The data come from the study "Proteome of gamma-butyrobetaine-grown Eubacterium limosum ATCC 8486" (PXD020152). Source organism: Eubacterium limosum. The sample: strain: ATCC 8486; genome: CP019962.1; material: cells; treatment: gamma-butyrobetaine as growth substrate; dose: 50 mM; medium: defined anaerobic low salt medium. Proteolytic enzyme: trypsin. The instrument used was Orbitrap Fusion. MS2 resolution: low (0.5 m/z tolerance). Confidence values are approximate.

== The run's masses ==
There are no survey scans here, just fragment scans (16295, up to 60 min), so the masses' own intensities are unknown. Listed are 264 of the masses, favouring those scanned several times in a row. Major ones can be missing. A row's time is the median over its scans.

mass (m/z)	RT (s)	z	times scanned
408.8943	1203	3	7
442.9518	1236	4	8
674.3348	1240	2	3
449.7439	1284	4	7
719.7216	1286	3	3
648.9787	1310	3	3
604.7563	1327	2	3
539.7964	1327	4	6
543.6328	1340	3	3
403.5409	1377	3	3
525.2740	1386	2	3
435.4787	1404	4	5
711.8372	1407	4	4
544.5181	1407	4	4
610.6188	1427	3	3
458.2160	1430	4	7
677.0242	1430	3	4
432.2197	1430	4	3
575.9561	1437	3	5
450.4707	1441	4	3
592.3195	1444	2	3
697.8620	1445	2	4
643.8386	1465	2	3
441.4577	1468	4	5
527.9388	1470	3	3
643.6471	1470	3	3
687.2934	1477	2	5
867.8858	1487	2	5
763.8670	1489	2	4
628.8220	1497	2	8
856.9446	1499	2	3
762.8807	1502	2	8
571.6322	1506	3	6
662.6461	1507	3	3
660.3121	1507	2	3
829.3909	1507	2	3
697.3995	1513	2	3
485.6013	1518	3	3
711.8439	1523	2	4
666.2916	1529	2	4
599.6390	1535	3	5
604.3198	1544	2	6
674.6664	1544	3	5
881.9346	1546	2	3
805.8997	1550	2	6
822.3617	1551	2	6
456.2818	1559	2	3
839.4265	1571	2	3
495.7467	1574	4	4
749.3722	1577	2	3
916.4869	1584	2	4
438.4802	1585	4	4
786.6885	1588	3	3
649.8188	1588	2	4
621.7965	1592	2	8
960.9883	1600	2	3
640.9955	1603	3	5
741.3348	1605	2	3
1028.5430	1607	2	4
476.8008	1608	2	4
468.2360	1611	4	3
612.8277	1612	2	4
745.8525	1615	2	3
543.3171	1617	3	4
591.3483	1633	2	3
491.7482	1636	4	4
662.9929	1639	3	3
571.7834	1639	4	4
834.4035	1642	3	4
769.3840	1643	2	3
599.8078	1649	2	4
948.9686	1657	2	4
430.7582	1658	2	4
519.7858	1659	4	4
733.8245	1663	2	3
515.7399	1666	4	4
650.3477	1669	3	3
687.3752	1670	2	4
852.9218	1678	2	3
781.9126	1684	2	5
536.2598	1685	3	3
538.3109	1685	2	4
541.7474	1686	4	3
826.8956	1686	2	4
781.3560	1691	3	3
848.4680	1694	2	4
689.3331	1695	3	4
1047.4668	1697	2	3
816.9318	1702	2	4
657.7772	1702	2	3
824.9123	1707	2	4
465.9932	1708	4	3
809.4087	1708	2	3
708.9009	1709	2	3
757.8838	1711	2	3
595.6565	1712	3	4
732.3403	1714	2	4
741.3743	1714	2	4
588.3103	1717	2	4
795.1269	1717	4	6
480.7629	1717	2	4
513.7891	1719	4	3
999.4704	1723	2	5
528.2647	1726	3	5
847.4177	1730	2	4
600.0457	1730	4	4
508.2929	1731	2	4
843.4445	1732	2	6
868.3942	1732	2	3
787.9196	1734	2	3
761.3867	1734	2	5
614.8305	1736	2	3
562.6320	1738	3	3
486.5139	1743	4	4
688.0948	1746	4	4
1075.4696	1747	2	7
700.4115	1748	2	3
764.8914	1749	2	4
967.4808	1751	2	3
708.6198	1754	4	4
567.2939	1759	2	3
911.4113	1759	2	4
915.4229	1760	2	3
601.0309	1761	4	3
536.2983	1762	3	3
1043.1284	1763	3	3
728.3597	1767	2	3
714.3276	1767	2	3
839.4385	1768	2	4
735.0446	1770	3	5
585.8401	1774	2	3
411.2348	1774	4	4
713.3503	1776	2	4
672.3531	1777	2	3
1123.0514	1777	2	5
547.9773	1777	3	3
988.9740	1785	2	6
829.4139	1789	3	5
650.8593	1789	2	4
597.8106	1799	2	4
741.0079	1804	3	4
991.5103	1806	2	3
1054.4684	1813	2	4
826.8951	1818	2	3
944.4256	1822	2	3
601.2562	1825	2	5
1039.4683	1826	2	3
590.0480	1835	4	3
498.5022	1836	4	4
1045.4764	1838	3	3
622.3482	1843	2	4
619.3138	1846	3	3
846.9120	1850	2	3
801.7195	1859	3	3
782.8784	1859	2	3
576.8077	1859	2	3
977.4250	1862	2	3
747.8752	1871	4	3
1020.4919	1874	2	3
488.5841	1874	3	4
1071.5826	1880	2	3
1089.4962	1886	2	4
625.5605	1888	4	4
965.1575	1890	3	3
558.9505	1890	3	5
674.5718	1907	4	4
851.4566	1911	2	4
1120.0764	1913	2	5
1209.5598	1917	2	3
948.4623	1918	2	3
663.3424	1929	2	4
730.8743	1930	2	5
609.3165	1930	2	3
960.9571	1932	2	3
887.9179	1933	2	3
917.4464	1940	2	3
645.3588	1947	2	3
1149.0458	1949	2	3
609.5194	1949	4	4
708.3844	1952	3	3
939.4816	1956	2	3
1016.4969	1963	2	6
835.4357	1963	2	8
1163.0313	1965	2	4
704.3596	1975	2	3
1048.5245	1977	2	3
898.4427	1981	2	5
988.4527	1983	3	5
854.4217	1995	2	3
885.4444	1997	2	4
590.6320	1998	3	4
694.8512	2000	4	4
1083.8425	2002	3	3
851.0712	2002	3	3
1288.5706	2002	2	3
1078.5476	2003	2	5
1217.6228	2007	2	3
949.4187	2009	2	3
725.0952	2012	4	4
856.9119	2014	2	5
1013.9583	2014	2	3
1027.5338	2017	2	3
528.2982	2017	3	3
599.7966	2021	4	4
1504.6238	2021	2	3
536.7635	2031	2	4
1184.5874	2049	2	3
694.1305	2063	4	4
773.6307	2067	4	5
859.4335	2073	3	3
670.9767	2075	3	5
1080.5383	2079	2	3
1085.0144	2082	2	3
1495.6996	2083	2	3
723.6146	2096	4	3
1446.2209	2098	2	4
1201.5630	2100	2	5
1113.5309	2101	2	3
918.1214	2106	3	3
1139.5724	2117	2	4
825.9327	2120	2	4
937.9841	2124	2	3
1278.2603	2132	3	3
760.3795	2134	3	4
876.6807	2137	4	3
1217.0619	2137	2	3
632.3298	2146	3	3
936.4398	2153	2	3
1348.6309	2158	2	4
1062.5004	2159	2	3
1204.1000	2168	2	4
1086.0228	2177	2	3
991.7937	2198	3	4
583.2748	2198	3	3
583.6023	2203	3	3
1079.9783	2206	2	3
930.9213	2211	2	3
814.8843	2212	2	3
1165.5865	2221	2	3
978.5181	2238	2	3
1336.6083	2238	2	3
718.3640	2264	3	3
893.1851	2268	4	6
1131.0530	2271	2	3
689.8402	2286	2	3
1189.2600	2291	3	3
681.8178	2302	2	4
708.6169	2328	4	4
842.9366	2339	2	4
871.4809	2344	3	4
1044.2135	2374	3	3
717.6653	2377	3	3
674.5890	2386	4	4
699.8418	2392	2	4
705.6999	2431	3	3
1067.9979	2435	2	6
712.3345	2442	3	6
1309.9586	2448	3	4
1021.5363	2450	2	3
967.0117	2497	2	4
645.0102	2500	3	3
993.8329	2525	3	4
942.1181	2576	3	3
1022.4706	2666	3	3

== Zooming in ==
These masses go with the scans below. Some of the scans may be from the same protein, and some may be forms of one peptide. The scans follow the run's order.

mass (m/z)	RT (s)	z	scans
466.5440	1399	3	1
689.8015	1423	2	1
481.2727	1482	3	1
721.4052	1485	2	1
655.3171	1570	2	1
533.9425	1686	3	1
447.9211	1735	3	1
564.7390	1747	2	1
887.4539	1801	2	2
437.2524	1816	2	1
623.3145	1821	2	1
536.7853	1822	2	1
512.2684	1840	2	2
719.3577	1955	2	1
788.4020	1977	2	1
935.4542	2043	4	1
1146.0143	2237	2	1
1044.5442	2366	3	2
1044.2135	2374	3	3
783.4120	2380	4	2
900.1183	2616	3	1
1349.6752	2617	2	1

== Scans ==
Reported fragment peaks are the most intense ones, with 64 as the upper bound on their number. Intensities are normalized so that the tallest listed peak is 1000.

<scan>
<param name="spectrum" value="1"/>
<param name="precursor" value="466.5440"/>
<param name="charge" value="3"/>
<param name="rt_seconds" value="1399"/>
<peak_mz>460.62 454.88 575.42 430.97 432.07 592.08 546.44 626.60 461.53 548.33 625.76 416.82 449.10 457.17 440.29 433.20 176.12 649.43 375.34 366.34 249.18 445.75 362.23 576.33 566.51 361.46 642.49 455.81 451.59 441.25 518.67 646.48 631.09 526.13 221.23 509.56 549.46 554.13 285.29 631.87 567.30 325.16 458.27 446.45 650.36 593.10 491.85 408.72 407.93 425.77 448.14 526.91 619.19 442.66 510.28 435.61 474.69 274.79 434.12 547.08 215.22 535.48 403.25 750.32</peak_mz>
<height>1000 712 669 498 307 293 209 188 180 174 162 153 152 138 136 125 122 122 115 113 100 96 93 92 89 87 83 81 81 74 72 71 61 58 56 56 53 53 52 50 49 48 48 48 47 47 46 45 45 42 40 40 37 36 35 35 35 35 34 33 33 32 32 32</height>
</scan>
Possible sequences:
* FTMHMTTDASQK, near certain, 99%
From: OsmC family protein (B2M23_19670, A0AAC9QXY7)
Ion assignments: 221.23 a2, 249.18 b2, 362.23 y3, 366.34 b6-H2O 2+, 375.34 b6 2+, 416.82 b7-H2O 2+, 425.77 b7 2+, 460.62 precursor-H2O 3+, 548.33 y5, 549.46 y5 13C, 575.42 y10 2+, 625.76 y11 2+, 626.60 b11 2+, 649.43 y6, 650.36 y6 13C, 750.32 y7

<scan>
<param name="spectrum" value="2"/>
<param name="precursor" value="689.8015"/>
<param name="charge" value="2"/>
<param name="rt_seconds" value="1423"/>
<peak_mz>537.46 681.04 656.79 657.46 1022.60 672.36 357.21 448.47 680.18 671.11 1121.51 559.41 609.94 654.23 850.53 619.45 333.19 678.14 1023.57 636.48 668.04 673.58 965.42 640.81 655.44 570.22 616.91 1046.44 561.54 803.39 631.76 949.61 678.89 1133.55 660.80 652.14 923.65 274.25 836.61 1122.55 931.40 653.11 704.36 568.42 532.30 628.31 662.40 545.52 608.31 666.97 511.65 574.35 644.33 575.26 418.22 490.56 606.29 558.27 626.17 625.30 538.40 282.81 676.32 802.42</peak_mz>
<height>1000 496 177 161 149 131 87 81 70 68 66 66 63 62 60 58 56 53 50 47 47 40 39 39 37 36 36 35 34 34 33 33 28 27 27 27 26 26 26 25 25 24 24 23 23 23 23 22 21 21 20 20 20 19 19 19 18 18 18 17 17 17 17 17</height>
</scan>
Possible sequences:
* C(cam)PVGDC(cam)LEN(deam)SVK, near certain, 99%
From: OsmC family protein (B2M23_19670, A0AAC9QXY7)
Ion assignments: 333.19 y3, 357.21 b3, 448.47 y4, 559.41 y5-H2O, 609.94 y11 2+, 672.36 y6-H2O, 681.04 precursor-H2O 2+, 802.42 b7, 850.53 y7, 931.40 b8, 965.42 y8, 1022.60 y9, 1023.57 y9 13C, 1046.44 b9, 1121.51 y10, 1122.55 y10 13C, 1133.55 b10

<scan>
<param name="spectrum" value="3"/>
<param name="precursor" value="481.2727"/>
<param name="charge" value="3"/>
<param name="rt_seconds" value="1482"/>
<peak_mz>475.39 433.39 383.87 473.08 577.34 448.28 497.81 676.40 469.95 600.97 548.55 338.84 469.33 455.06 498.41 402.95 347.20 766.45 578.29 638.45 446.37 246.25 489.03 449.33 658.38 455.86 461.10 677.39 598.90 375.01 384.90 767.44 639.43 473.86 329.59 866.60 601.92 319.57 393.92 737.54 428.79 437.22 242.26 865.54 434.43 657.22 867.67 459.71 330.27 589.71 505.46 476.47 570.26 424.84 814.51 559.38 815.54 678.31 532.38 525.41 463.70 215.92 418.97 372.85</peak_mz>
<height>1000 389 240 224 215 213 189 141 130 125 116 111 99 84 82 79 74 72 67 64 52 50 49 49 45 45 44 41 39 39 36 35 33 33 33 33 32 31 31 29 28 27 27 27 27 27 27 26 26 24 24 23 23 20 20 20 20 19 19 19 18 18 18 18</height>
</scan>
Possible sequences:
* KLPEGLQVETTAR, near certain, 99%
From: OsmC family protein (B2M23_19670, A0AAC9QXY7)
Ion assignments: 242.26 b2, 246.25 y2, 338.84 y6 2+, 347.20 y3, 383.87 b7 2+, 433.39 b8 2+, 448.28 y4, 449.33 y4 13C, 475.39 precursor-H2O 3+, 497.81 b9 2+, 548.55 b10 2+, 577.34 y5, 578.29 y5 13C, 598.90 b11 2+, 600.97 y11 2+, 638.45 b6, 639.43 b6 13C, 676.40 y6, 677.39 y6 13C, 766.45 b7, 767.44 b7 13C, 865.54 b8

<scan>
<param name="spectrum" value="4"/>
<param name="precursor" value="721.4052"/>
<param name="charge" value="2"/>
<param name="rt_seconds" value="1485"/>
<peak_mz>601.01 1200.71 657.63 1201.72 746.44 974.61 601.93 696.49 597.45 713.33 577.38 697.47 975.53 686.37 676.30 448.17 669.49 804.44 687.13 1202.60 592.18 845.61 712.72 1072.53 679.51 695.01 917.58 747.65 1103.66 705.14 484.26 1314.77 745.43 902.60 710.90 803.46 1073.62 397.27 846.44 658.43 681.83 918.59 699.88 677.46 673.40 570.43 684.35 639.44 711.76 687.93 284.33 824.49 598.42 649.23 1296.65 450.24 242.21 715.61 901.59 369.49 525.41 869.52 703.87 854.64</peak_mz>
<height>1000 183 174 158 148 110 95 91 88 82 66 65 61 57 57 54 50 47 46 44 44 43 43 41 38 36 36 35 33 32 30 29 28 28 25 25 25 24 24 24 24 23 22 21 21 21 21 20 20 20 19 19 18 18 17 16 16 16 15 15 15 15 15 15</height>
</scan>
The same neutral mass as scan 3, at another charge and at about the same time. Recurring here: scan 3's b2, y4, y5 and y11 2+.
Possible sequences:
* KLPEGLQVETTAR, near certain, 99%
From: OsmC family protein (B2M23_19670, A0AAC9QXY7)
Ion assignments: 242.21 b2, 448.17 y4, 577.38 y5, 601.01 y11 2+, 657.63 y12 2+, 713.33 precursor-NH3 2+, 804.44 y7, 917.58 y8, 918.59 y8 13C, 974.61 y9, 975.53 y9 13C, 1103.66 y10, 1200.71 y11, 1201.72 y11 13C

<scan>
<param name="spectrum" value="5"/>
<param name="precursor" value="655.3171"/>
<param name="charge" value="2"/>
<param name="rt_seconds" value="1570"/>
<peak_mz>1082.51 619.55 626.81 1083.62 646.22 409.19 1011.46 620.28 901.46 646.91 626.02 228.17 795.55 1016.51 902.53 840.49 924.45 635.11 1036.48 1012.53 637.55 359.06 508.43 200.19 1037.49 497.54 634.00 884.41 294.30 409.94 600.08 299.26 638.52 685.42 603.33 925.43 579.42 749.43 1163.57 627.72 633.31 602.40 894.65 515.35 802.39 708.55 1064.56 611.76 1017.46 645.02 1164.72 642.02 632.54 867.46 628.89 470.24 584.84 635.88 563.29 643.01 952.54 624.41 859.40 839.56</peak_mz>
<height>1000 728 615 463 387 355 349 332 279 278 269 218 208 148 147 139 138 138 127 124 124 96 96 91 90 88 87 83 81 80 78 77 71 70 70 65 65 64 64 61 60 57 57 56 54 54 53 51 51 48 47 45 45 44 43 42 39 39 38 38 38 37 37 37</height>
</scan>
Possible sequences:
* NIASESEAVDFK, near certain, 99%
From: Cobyric acid synthase (cobQ, A0AAC9W3D3)
Ion assignments: 200.19 a2, 228.17 b2, 294.30 y2, 299.26 b3, 409.19 y3, 508.43 y4, 515.35 b5, 579.42 y5, 602.40 b6, 646.22 precursor-H2O 2+, 795.55 y7, 802.39 b8, 884.41 b9-NH3, 901.46 b9, 902.53 b9 13C, 924.45 y8, 925.43 y8 13C, 1011.46 y9, 1012.53 y9 13C, 1016.51 b10, 1017.46 b10 13C, 1064.56 y10-H2O, 1082.51 y10, 1083.62 y10 13C, 1163.57 b11, 1164.72 b11 13C

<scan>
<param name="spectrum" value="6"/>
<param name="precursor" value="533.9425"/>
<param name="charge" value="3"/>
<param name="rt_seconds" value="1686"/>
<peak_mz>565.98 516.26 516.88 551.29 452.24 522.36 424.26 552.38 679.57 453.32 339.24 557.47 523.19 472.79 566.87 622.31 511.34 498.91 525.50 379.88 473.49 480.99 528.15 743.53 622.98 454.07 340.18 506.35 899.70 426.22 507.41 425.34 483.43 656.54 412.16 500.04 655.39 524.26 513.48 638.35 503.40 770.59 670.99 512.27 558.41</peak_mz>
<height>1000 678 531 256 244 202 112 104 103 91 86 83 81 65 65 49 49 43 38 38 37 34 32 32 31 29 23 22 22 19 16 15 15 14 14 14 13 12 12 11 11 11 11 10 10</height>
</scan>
Possible sequences:
* ELNLVSWNDREPK, near certain, 99%
From: PC4/YdbC family ssDNA-binding protein (B2M23_20040, A0AAC9QYF4)
Ion assignments: 339.24 b3-H2O, 379.88 y6 2+, 452.24 b4-H2O, 453.32 b4-H2O 13C, 472.79 y7 2+, 511.34 y4-H2O, 512.27 y4-H2O 13C, 516.26 y8 2+, 551.29 b5-H2O, 552.38 b5-H2O 13C, 565.98 y9 2+, 622.31 y10 2+, 679.57 y11 2+

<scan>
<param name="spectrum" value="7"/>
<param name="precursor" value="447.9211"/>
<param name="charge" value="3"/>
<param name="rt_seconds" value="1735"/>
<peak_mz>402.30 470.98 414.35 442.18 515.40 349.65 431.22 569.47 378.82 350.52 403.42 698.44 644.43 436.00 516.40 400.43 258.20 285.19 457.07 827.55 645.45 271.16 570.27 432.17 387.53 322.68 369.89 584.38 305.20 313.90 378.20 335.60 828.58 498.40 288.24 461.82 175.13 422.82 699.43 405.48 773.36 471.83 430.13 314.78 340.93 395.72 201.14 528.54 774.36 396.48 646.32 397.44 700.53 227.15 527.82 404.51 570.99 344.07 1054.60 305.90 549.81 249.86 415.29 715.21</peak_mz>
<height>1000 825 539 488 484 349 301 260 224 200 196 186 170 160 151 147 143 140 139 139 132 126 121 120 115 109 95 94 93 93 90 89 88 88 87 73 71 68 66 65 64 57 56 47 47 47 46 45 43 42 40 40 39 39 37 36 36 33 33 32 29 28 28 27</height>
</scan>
Possible sequences:
* IRDLAEELNLR, near certain, 99%
From: AAA family ATPase (B2M23_08370, A0AAC9QU19)
Ion assignments: 175.13 y1, 249.86 b4 2+, 258.20 y4 2+, 271.16 y2-NH3, 285.19 b5 2+, 288.24 y2, 313.90 y5-H2O 2+, 322.68 y5 2+, 349.65 b6 2+, 387.53 y6 2+, 402.30 y3, 403.42 y3 13C, 414.35 b7 2+, 422.82 y7 2+, 442.18 precursor-H2O 3+, 461.82 b8-H2O 2+, 470.98 b8 2+, 498.40 b4, 515.40 y4, 516.40 y4 13C, 569.47 b5, 570.27 b5 13C, 584.38 b10 2+, 644.43 y5, 698.44 b6, 699.43 b6 13C, 773.36 y6, 827.55 b7, 828.58 b7 13C, 1054.60 b9

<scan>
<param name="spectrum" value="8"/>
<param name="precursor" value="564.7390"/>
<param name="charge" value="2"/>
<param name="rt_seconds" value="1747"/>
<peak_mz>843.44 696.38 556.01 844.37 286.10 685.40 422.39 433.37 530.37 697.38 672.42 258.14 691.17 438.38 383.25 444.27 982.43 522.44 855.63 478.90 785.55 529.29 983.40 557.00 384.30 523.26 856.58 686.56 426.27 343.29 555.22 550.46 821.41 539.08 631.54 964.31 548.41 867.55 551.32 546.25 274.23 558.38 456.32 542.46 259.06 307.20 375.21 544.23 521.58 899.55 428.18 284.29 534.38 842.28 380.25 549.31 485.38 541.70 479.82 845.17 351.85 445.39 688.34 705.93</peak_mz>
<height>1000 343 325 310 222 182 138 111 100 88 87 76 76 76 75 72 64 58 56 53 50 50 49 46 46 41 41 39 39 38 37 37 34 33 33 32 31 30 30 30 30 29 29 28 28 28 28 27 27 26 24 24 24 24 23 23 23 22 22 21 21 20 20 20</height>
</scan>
Possible sequences: no peptide assigned

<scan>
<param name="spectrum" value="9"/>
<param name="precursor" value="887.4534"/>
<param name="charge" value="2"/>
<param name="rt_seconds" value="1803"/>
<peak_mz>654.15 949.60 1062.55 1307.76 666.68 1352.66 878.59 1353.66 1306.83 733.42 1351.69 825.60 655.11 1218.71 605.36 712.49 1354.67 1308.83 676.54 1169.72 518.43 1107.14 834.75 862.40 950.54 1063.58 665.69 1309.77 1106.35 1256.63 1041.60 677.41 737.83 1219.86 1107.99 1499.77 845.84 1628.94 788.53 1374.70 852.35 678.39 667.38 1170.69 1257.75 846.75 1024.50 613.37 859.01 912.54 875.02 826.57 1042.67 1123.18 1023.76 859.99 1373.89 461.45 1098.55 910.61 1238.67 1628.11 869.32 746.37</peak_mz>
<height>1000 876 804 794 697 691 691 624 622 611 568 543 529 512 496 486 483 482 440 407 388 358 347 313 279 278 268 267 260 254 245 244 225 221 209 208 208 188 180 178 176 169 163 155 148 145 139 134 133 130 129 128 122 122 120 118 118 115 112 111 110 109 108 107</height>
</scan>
Possible sequences:
* VVEEVGVLSEGASGWQK, near certain, 99%
From: PC4/YdbC family ssDNA-binding protein (B2M23_20040, A0AAC9QYF4)
Ion assignments: 461.45 y3, 518.43 y4, 605.36 y5, 613.37 b6, 676.54 y6, 677.41 y6 13C, 712.49 b7, 733.42 y7, 788.53 y15 2+, 825.60 b8, 826.57 b8 13C, 862.40 y8, 878.59 precursor-H2O 2+, 912.54 b9, 949.60 y9, 950.54 y9 13C, 1041.60 b10, 1042.67 b10 13C, 1062.55 y10, 1063.58 y10 13C, 1098.55 b11, 1169.72 b12, 1170.69 b12 13C, 1218.71 y12, 1219.86 y12 13C, 1238.67 b13-H2O, 1256.63 b13, 1257.75 b13 13C, 1499.77 b15

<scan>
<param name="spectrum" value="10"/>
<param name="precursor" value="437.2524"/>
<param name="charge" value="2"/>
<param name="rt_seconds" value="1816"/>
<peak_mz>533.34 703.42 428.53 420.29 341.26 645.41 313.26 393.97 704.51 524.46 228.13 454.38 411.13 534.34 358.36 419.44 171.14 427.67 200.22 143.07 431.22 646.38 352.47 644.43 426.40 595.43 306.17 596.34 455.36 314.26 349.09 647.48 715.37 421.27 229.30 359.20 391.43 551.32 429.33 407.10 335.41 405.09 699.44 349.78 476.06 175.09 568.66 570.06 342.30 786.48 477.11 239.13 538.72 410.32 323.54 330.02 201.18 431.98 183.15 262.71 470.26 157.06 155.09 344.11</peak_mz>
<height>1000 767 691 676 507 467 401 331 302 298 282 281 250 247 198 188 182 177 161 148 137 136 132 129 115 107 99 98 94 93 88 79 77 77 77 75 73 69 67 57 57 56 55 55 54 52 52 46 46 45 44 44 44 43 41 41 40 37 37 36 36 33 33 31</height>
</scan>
Possible sequences:
* GLGLLNMR, near certain, 99%
From: Cobyric acid synthase (cobQ, A0AAC9W3D3)
Ion assignments: 143.07 a2, 157.06 y1-H2O, 171.14 b2, 175.09 y1, 200.22 a3, 228.13 b3, 306.17 y2, 341.26 b4, 352.47 y6 2+, 420.29 y3, 421.27 y3 13C, 428.53 precursor-H2O 2+, 454.38 b5, 455.36 b5 13C, 533.34 y4, 534.34 y4 13C, 551.32 b6-NH3, 646.38 y5, 699.44 b7, 703.42 y6, 704.51 y6 13C

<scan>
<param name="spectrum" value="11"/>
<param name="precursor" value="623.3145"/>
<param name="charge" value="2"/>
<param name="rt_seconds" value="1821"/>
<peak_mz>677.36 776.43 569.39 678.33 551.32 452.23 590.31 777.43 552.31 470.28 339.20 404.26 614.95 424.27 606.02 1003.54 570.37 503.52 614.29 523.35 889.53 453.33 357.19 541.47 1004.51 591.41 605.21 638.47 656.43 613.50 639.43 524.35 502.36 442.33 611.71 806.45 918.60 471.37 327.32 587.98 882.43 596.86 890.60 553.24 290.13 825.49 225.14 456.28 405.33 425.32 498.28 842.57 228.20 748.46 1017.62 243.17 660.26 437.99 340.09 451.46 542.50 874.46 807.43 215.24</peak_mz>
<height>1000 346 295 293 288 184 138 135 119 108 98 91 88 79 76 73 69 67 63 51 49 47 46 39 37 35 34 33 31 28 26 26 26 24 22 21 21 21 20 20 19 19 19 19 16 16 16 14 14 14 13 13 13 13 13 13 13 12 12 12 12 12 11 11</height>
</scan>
Possible sequences:
* ELNLVSWNDR, near certain, 99%
From: PC4/YdbC family ssDNA-binding protein (B2M23_20040, A0AAC9QYF4)
Ion assignments: 339.20 b3-H2O, 357.19 b3, 404.26 y3, 405.33 y3 13C, 442.33 a4, 452.23 b4-H2O, 470.28 b4, 471.37 b4 13C, 502.36 y8 2+, 541.47 a5, 551.32 b5-H2O, 569.39 b5, 570.37 b5 13C, 590.31 y4, 591.41 y4 13C, 638.47 b6-H2O, 656.43 b6, 677.36 y5, 678.33 y5 13C, 776.43 y6, 777.43 y6 13C, 889.53 y7, 890.60 y7 13C, 1003.54 y8, 1004.51 y8 13C

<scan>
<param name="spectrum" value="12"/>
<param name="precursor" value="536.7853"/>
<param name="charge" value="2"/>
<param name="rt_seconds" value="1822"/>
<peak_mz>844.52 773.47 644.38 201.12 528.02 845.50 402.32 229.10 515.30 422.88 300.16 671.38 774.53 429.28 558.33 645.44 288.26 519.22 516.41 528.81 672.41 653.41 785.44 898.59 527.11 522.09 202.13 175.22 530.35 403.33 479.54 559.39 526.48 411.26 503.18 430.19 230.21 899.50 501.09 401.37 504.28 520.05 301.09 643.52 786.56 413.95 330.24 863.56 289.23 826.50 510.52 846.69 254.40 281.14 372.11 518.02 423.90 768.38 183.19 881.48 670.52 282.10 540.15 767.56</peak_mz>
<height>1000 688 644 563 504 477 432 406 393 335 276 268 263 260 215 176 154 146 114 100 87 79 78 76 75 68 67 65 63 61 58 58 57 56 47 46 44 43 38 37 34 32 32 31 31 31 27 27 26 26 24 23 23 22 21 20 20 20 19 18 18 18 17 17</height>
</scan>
Compared with scan 7, the neutral mass is about 269.19 Da lighter. Shared peaks include scan 7's y1, y2, y3, y4, y5, y6 and y7 2+. Moved by the same mass: scan 7's b4 to 229.10 (b2 here), b5 to 300.16 (b3 here), b6 to 429.28 (b4 here), b7 to 558.33 (b5 here), b9 to 785.44 (b7 here).
Possible sequences:
* DLAEELNLR, near certain, 99%
From: AAA family ATPase (B2M23_08370, A0AAC9QU19)
Ion assignments: 175.22 y1, 201.12 a2, 229.10 b2, 288.26 y2, 300.16 b3, 402.32 y3, 403.33 y3 13C, 411.26 b4-H2O, 422.88 y7 2+, 429.28 b4, 430.19 b4 13C, 515.30 y4, 516.41 y4 13C, 528.02 precursor-H2O 2+, 530.35 a5, 558.33 b5, 559.39 b5 13C, 644.38 y5, 645.44 y5 13C, 653.41 b6-H2O, 671.38 b6, 672.41 b6 13C, 768.38 b7-NH3, 773.47 y6, 774.53 y6 13C, 785.44 b7, 786.56 b7 13C, 826.50 y7-H2O, 844.52 y7, 845.50 y7 13C, 881.48 b8-NH3, 898.59 b8, 899.50 b8 13C

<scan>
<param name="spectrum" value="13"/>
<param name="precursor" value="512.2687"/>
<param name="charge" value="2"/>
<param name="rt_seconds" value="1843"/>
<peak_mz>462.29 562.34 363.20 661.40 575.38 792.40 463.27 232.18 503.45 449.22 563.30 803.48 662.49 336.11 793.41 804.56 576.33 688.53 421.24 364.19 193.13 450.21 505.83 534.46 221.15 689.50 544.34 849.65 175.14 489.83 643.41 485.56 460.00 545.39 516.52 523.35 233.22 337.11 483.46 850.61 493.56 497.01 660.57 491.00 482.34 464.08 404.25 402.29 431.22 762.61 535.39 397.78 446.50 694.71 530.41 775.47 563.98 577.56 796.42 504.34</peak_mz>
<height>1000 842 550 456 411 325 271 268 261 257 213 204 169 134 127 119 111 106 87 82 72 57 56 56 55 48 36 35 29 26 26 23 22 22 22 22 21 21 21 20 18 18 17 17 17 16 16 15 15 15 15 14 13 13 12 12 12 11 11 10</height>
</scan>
Possible sequences:
* GYDLLVMGR, near certain, 99%
From: AAA family ATPase (B2M23_08370, A0AAC9QU19)
Ion assignments: 175.14 y1, 193.13 a2, 221.15 b2, 232.18 y2, 336.11 b3, 363.20 y3, 364.19 y3 13C, 421.24 a4, 449.22 b4, 450.21 b4 13C, 462.29 y4, 463.27 y4 13C, 503.45 precursor-H2O 2+, 544.34 b5-H2O, 562.34 b5, 563.30 b5 13C, 575.38 y5, 576.33 y5 13C, 643.41 b6-H2O, 661.40 b6, 662.49 b6 13C, 688.53 y6, 689.50 y6 13C, 792.40 b7, 793.41 b7 13C, 803.48 y7, 804.56 y7 13C

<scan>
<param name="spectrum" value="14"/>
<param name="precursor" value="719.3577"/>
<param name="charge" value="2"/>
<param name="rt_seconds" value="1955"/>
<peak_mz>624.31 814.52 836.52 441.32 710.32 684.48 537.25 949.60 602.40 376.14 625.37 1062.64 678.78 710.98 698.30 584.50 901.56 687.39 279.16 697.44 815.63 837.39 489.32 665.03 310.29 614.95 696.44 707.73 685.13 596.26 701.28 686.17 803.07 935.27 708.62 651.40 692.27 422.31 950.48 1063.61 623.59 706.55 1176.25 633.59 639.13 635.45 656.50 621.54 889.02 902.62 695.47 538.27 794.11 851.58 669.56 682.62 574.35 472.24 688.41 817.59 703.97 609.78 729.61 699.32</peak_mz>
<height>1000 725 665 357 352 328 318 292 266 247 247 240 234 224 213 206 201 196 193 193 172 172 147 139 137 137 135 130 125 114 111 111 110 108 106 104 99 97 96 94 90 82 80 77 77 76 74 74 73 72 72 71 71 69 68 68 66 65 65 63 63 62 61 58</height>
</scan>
Possible sequences:
* M(ox)DILLLVSDC(cam)SR, near certain, 99%
From: AAA family ATPase (B2M23_08370, A0AAC9QU19)
Ion assignments: 376.14 b3, 422.31 y3, 472.24 b4-NH3, 489.32 b4, 537.25 y4, 538.27 y4 13C, 574.35 a5, 602.40 b5, 624.31 y5, 625.37 y5 13C, 697.44 b6-H2O, 710.32 precursor-H2O 2+, 814.52 b7, 815.63 b7 13C, 836.52 y7, 837.39 y7 13C, 901.56 b8, 902.62 b8 13C, 949.60 y8, 950.48 y8 13C, 1062.64 y9, 1063.61 y9 13C

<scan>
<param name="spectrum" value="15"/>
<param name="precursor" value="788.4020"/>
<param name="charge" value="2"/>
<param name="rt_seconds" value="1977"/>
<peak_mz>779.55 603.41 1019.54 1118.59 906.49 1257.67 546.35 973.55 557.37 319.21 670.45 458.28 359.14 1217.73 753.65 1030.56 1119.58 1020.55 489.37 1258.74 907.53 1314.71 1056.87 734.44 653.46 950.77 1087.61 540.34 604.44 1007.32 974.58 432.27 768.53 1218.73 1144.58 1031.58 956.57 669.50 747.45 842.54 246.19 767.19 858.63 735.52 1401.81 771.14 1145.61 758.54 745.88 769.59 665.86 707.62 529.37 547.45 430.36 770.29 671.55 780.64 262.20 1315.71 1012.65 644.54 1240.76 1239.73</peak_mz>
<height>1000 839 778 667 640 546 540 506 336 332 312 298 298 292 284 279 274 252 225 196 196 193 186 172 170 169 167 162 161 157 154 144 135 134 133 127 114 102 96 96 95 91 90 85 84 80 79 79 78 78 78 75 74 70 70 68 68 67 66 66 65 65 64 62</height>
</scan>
Possible sequences:
* MNIVVLDGMGGGIGSR, near certain, 99%
From: DUF3842 family protein (B2M23_08425, A0AAC9QTZ4)
Ion assignments: 246.19 b2, 262.20 y2, 319.21 y3, 359.14 b3, 430.36 a4, 432.27 y4, 458.28 b4, 489.37 y5, 540.34 b5-NH3, 546.35 y6, 547.45 y6 13C, 557.37 b5, 603.41 y7, 604.44 y7 13C, 653.46 b6-NH3, 665.86 y14 2+, 670.45 b6, 671.55 b6 13C, 734.44 y8, 735.52 y8 13C, 768.53 b7-NH3, 769.59 b7-NH3 13C, 779.55 precursor-H2O 2+, 842.54 b8, 906.49 y10, 907.53 y10 13C, 956.57 b9-NH3, 973.55 b9, 974.58 b9 13C, 1012.65 b10-H2O, 1019.54 y11, 1020.55 y11 13C, 1030.56 b10, 1031.58 b10 13C, 1087.61 b11, 1118.59 y12, 1119.58 y12 13C, 1144.58 b12, 1145.61 b12 13C, 1217.73 y13, 1218.73 y13 13C, 1239.73 b13-H2O, 1240.76 b13-NH3, 1257.67 b13, 1258.74 b13 13C, 1314.71 b14, 1315.71 b14 13C, 1401.81 b15

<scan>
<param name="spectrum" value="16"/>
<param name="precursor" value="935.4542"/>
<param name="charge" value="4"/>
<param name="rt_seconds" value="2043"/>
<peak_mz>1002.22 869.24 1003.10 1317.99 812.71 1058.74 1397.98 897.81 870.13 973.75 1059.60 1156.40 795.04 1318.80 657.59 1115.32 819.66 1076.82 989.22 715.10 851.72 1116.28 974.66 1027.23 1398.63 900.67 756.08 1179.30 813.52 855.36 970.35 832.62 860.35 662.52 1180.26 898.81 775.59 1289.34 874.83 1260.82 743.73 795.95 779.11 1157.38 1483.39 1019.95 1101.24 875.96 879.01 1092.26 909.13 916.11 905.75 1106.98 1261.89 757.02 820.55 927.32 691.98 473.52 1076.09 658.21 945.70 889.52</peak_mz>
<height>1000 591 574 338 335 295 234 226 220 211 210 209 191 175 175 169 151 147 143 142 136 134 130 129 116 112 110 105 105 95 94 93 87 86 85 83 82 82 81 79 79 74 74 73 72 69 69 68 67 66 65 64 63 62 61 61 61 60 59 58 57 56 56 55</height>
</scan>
Possible sequences:
* HTAGVPVIGIC(cam)GGYQILGDEIC(cam)DPHC(cam)VESTVGSIK, near certain, 99%
From: Cobyric acid synthase (cobQ, A0AAC9W3D3)
Ion assignments: 473.52 b10 2+, 657.59 y12 2+, 662.52 b7 or y18-H2O 3+, 691.98 b14 2+, 715.10 y13 2+, 756.08 b15 2+, 775.59 b8, 795.04 y14 2+, 812.71 b16 2+, 832.62 b9, 851.72 y15 2+, 869.24 b17 2+, 879.01 y24 3+, 897.81 b18 2+, 916.11 y16 2+, 945.70 b10, 973.75 y17 2+ or b27 3+, 1002.22 y18 2+, 1058.74 y19 2+, 1076.09 b21 2+, 1115.32 y20 2+, 1156.40 b22 2+, 1179.30 y21 2+, 1260.82 y22 2+, 1289.34 y23 2+, 1317.99 y24 2+, 1397.98 y25 2+

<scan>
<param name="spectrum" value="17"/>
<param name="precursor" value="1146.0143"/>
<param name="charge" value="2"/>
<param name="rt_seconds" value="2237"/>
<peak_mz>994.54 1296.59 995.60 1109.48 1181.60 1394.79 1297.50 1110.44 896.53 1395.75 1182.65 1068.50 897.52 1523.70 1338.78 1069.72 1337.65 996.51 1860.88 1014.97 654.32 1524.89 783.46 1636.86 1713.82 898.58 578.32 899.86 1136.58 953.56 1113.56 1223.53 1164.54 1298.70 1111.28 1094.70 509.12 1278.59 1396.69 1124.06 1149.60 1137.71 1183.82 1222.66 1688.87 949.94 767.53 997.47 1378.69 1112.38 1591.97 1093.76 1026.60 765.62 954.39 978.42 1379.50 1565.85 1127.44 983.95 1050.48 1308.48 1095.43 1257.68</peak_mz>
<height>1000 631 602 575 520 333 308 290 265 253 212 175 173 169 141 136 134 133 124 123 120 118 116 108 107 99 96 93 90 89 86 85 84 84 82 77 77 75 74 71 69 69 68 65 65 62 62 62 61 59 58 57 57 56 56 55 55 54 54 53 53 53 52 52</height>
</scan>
Possible sequences:
* DFYVELEGDLDPDGFM(ox)GLNK as its M+1 isotope, near certain, 98%
From: OsmC family protein (B2M23_19670, A0AAC9QXY7)
Ion assignments: 578.32 y5, 654.32 b5, 767.53 b6, 896.53 b7, 953.56 b8, 954.39 b8 13C, 994.54 y9, 995.60 y9 13C, 1050.48 b9-H2O, 1068.50 b9, 1109.48 y10, 1110.44 y10 13C, 1136.58 precursor-H2O 2+, 1181.60 b10, 1182.65 b10 13C, 1222.66 y11, 1278.59 b11-H2O, 1296.59 b11, 1297.50 b11 13C, 1337.65 y12, 1338.78 y12 13C, 1394.79 y13, 1395.75 y13 13C, 1523.70 y14, 1524.89 y14 13C, 1565.85 b14, 1636.86 y15

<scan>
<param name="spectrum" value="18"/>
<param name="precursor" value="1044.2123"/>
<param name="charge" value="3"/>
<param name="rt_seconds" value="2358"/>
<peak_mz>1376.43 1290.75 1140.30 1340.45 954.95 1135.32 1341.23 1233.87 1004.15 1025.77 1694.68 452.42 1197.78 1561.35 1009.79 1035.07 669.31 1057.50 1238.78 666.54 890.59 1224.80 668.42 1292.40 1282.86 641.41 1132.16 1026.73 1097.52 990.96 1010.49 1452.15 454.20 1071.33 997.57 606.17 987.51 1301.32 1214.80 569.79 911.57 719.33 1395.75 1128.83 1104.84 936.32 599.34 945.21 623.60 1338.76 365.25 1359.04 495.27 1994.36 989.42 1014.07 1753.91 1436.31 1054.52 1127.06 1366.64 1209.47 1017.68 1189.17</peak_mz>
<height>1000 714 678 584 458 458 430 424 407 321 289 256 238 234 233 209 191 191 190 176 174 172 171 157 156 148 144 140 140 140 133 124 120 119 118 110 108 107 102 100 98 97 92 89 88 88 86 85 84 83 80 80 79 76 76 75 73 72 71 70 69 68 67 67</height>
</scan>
Possible sequences:
* GPILAVDADSNANLNEVLGEEVELTIGHIK, very likely, 90%
From: AAA family ATPase (B2M23_08370, A0AAC9QU19)
Ion assignments: 452.42 b5, 454.20 y4, 666.54 b7, 668.42 y6, 890.59 y16 2+, 1004.15 y18 2+, 1009.79 y9, 1140.30 y21 2+, 1197.78 y22 2+, 1238.78 b13, 1282.86 b25 2+, 1290.75 y24 2+, 1340.45 y25 2+, 1359.04 b27-H2O 2+, 1366.64 y26-H2O 2+, 1436.31 b28 2+

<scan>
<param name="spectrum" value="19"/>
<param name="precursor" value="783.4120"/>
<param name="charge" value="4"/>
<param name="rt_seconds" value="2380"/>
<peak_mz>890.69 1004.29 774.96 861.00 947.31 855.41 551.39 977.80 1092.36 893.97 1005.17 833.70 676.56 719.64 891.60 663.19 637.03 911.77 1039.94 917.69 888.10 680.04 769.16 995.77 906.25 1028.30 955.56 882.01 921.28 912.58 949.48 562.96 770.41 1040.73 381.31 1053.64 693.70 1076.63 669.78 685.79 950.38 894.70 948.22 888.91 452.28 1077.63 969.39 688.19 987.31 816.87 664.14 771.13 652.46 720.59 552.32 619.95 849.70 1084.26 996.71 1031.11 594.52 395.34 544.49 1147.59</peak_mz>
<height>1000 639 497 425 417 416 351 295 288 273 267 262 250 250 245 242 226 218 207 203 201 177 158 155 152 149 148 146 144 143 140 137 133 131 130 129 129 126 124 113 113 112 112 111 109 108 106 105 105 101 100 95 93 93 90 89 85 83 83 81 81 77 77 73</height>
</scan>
The same neutral mass as scan 18, in a different charge state and at about the same time. Recurring here: scan 18's b5, y16 2+ and y18 2+.
Possible sequences:
* GPILAVDADSNANLNEVLGEEVELTIGHIK, very likely, 90%
From: AAA family ATPase (B2M23_08370, A0AAC9QU19)
Ion assignments: 381.31 b4, 452.28 b5, 551.39 b6, 552.32 b6 13C, 769.16 y14 2+, 833.70 y15 2+, 861.00 y24 3+, 890.69 y16 2+, 947.31 y17 2+, 1004.29 y18 2+, 1039.94 y19 2+, 1053.64 b11

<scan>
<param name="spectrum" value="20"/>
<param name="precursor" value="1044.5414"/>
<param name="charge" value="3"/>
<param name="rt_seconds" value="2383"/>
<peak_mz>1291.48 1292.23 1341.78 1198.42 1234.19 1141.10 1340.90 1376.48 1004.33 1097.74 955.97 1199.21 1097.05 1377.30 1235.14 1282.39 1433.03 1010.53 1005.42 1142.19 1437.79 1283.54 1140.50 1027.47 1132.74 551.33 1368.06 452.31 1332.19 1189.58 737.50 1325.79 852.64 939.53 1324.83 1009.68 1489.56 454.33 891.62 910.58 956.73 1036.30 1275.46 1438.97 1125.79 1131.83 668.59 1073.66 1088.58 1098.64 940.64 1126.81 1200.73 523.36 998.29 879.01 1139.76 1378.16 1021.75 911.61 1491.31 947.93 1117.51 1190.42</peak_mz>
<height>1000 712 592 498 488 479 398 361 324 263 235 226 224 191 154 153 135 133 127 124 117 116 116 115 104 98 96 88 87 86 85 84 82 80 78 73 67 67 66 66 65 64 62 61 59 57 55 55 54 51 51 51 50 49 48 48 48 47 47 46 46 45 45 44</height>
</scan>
Possible sequences:
* GPILAVDADSNANLN(deam)EVLGEEVELTIGHIK, long shot, 35%
* GPILAVDADSNAN(deam)LNEVLGEEVELTIGHIK, long shot, 25%
* GPILAVDADSN(deam)ANLNEVLGEEVELTIGHIK, long shot, 25%
* other, long shot, 15%
From: AAA family ATPase (B2M23_08370, A0AAC9QU19)
Ion assignments for the leading candidate: 452.31 b5, 454.33 y4, 523.36 a6, 551.33 b6, 668.59 y6, 737.50 b8, 852.64 b9, 910.58 y8, 911.61 y8 13C, 939.53 b10, 940.64 b10 13C, 1004.33 y18 2+, 1009.68 y9, 1097.05 y20 2+, 1140.50 y21 2+, 1189.58 y22-NH3 2+ or y22-H2O 2+, 1198.42 y22 2+, 1291.48 y24 2+, 1324.83 y12, 1340.90 y25 2+, 1376.48 y26 2+, 1433.03 y27 2+, 1437.79 y13, 1438.97 y13 13C, 1489.56 y28 2+

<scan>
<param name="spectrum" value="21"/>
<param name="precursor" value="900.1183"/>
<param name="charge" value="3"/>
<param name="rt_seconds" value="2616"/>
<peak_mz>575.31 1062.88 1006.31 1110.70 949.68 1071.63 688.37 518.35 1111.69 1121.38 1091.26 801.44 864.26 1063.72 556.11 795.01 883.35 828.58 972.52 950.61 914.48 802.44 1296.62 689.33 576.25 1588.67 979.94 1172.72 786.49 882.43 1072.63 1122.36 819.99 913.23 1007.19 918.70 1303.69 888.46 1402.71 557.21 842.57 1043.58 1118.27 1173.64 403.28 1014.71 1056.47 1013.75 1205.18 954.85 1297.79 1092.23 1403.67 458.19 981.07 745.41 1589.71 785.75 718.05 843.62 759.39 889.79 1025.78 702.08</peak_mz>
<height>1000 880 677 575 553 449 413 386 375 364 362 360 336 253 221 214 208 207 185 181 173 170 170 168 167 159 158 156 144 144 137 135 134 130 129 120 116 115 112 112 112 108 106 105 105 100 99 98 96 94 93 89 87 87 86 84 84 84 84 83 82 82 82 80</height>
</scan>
Possible sequences:
* DNDIVNMGLAEMVDAPVILIGDIDR, near certain, 99%
From: Cobyric acid synthase (cobQ, A0AAC9W3D3)
Ion assignments: 403.28 y3, 458.19 b4, 518.35 y4, 556.11 y10 2+, 575.31 y5, 576.25 y5 13C, 688.37 y6, 689.33 y6 13C, 702.08 b13 2+, 759.39 b14 2+, 795.01 b15 2+, 801.44 y7, 828.58 y15 2+, 864.26 y16 2+, 914.48 y8, 949.68 b18 2+, 972.52 b9, 1006.31 b19 2+, 1013.75 y9, 1014.71 y19 2+, 1043.58 b10, 1062.88 b20 2+, 1071.63 y20 2+, 1091.26 b21 2+, 1110.70 y10, 1111.69 y10 13C, 1121.38 y21 2+, 1205.18 b23 2+, 1296.62 y12, 1297.79 y12 13C, 1303.69 b12, 1402.71 b13, 1403.67 b13 13C, 1588.67 b15, 1589.71 b15 13C

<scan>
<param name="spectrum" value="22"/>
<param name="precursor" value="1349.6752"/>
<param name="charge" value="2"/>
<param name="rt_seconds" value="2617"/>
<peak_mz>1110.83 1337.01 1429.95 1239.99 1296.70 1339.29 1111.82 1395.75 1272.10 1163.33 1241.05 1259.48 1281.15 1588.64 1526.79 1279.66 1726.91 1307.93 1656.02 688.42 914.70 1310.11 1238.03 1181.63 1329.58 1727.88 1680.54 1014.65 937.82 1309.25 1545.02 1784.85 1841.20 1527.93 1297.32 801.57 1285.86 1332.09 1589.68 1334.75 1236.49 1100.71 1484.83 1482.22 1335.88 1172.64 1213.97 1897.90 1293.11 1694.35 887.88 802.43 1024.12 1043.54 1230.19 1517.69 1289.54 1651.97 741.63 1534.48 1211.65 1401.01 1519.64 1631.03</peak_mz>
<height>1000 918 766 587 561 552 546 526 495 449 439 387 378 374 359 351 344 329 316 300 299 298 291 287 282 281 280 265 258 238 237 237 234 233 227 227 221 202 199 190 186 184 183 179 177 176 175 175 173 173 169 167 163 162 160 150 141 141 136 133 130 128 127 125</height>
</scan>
Same neutral mass as scan 21, in a different charge state and at about the same time. The peaks in common include scan 21's b10, b15, y6, y7, y10, y12 and y19 2+.
Possible sequences:
* DNDIVNMGLAEMVDAPVILIGDIDR, near certain, 99%
From: Cobyric acid synthase (cobQ, A0AAC9W3D3)
Ion assignments: 688.42 y6, 801.57 y7, 1014.65 y19 2+, 1043.54 b10, 1110.83 y10, 1111.82 y10 13C, 1172.64 b11, 1181.63 y11, 1279.66 y12-NH3, 1296.70 y12, 1395.75 y13, 1517.69 b14, 1526.79 y14, 1527.93 y14 13C, 1588.64 b15, 1589.68 b15 13C, 1656.02 y15, 1726.91 y16, 1727.88 y16 13C, 1784.85 b17, 1897.90 b18

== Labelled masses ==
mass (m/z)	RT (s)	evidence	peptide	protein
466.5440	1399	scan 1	FTMHMTTDASQK	OsmC family protein (A0AAC9QXY7)
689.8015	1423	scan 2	C(cam)PVGDC(cam)LEN(deam)SVK	OsmC family protein (A0AAC9QXY7)
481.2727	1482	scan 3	KLPEGLQVETTAR	OsmC family protein (A0AAC9QXY7)
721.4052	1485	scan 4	KLPEGLQVETTAR	OsmC family protein (A0AAC9QXY7)
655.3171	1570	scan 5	NIASESEAVDFK	cobQ
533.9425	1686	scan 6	ELNLVSWNDREPK	PC4/YdbC family ssDNA-binding protein (A0AAC9QYF4)
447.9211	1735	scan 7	IRDLAEELNLR	AAA family ATPase (A0AAC9QU19)
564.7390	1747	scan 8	unassigned	-
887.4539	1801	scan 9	VVEEVGVLSEGASGWQK	PC4/YdbC family ssDNA-binding protein (A0AAC9QYF4)
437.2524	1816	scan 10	GLGLLNMR	cobQ
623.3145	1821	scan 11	ELNLVSWNDR	PC4/YdbC family ssDNA-binding protein (A0AAC9QYF4)
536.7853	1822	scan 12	DLAEELNLR	AAA family ATPase (A0AAC9QU19)
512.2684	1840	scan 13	GYDLLVMGR	AAA family ATPase (A0AAC9QU19)
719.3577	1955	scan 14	M(ox)DILLLVSDC(cam)SR	AAA family ATPase (A0AAC9QU19)
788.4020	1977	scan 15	MNIVVLDGMGGGIGSR	DUF3842 family protein (A0AAC9QTZ4)
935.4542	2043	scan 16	HTAGVPVIGIC(cam)GGYQILGDEIC(cam)DPHC(cam)VESTVGSIK	cobQ
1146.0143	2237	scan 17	DFYVELEGDLDPDGFM(ox)GLNK as its M+1 isotope	OsmC family protein (A0AAC9QXY7)
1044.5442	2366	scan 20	GPILAVDADSNANLN(deam)EVLGEEVELTIGHIK (site uncertain)	AAA family ATPase (A0AAC9QU19)
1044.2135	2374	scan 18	GPILAVDADSNANLNEVLGEEVELTIGHIK	AAA family ATPase (A0AAC9QU19)
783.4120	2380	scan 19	GPILAVDADSNANLNEVLGEEVELTIGHIK	AAA family ATPase (A0AAC9QU19)
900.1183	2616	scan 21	DNDIVNMGLAEMVDAPVILIGDIDR	cobQ
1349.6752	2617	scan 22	DNDIVNMGLAEMVDAPVILIGDIDR	cobQ

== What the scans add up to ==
- Scans 1, 2, 3, 4 and 17: 4 peptides of OsmC family protein (B2M23_19670, A0AAC9QXY7). These scans cover residues 11-23, 73-92, 103-114 and 127-138 of its 149 residues.
- Scans 5, 10, 16, 21 and 22: 4 peptides of Cobyric acid synthase (cobQ, A0AAC9W3D3). These scans cover residues 146-170, 323-365 and 459-470 of its 499 residues.
- Scans 6, 9 and 11: 3 peptides of PC4/YdbC family ssDNA-binding protein (B2M23_20040, A0AAC9QYF4). These scans cover residues 7-36 of its 72 residues.
- Scans 7, 12, 13, 14, 18, 19 and 20: 5 peptides of AAA family ATPase (B2M23_08370, A0AAC9QU19). These scans cover residues 32-61, 97-105, 152-163 and 172-182 of its 256 residues.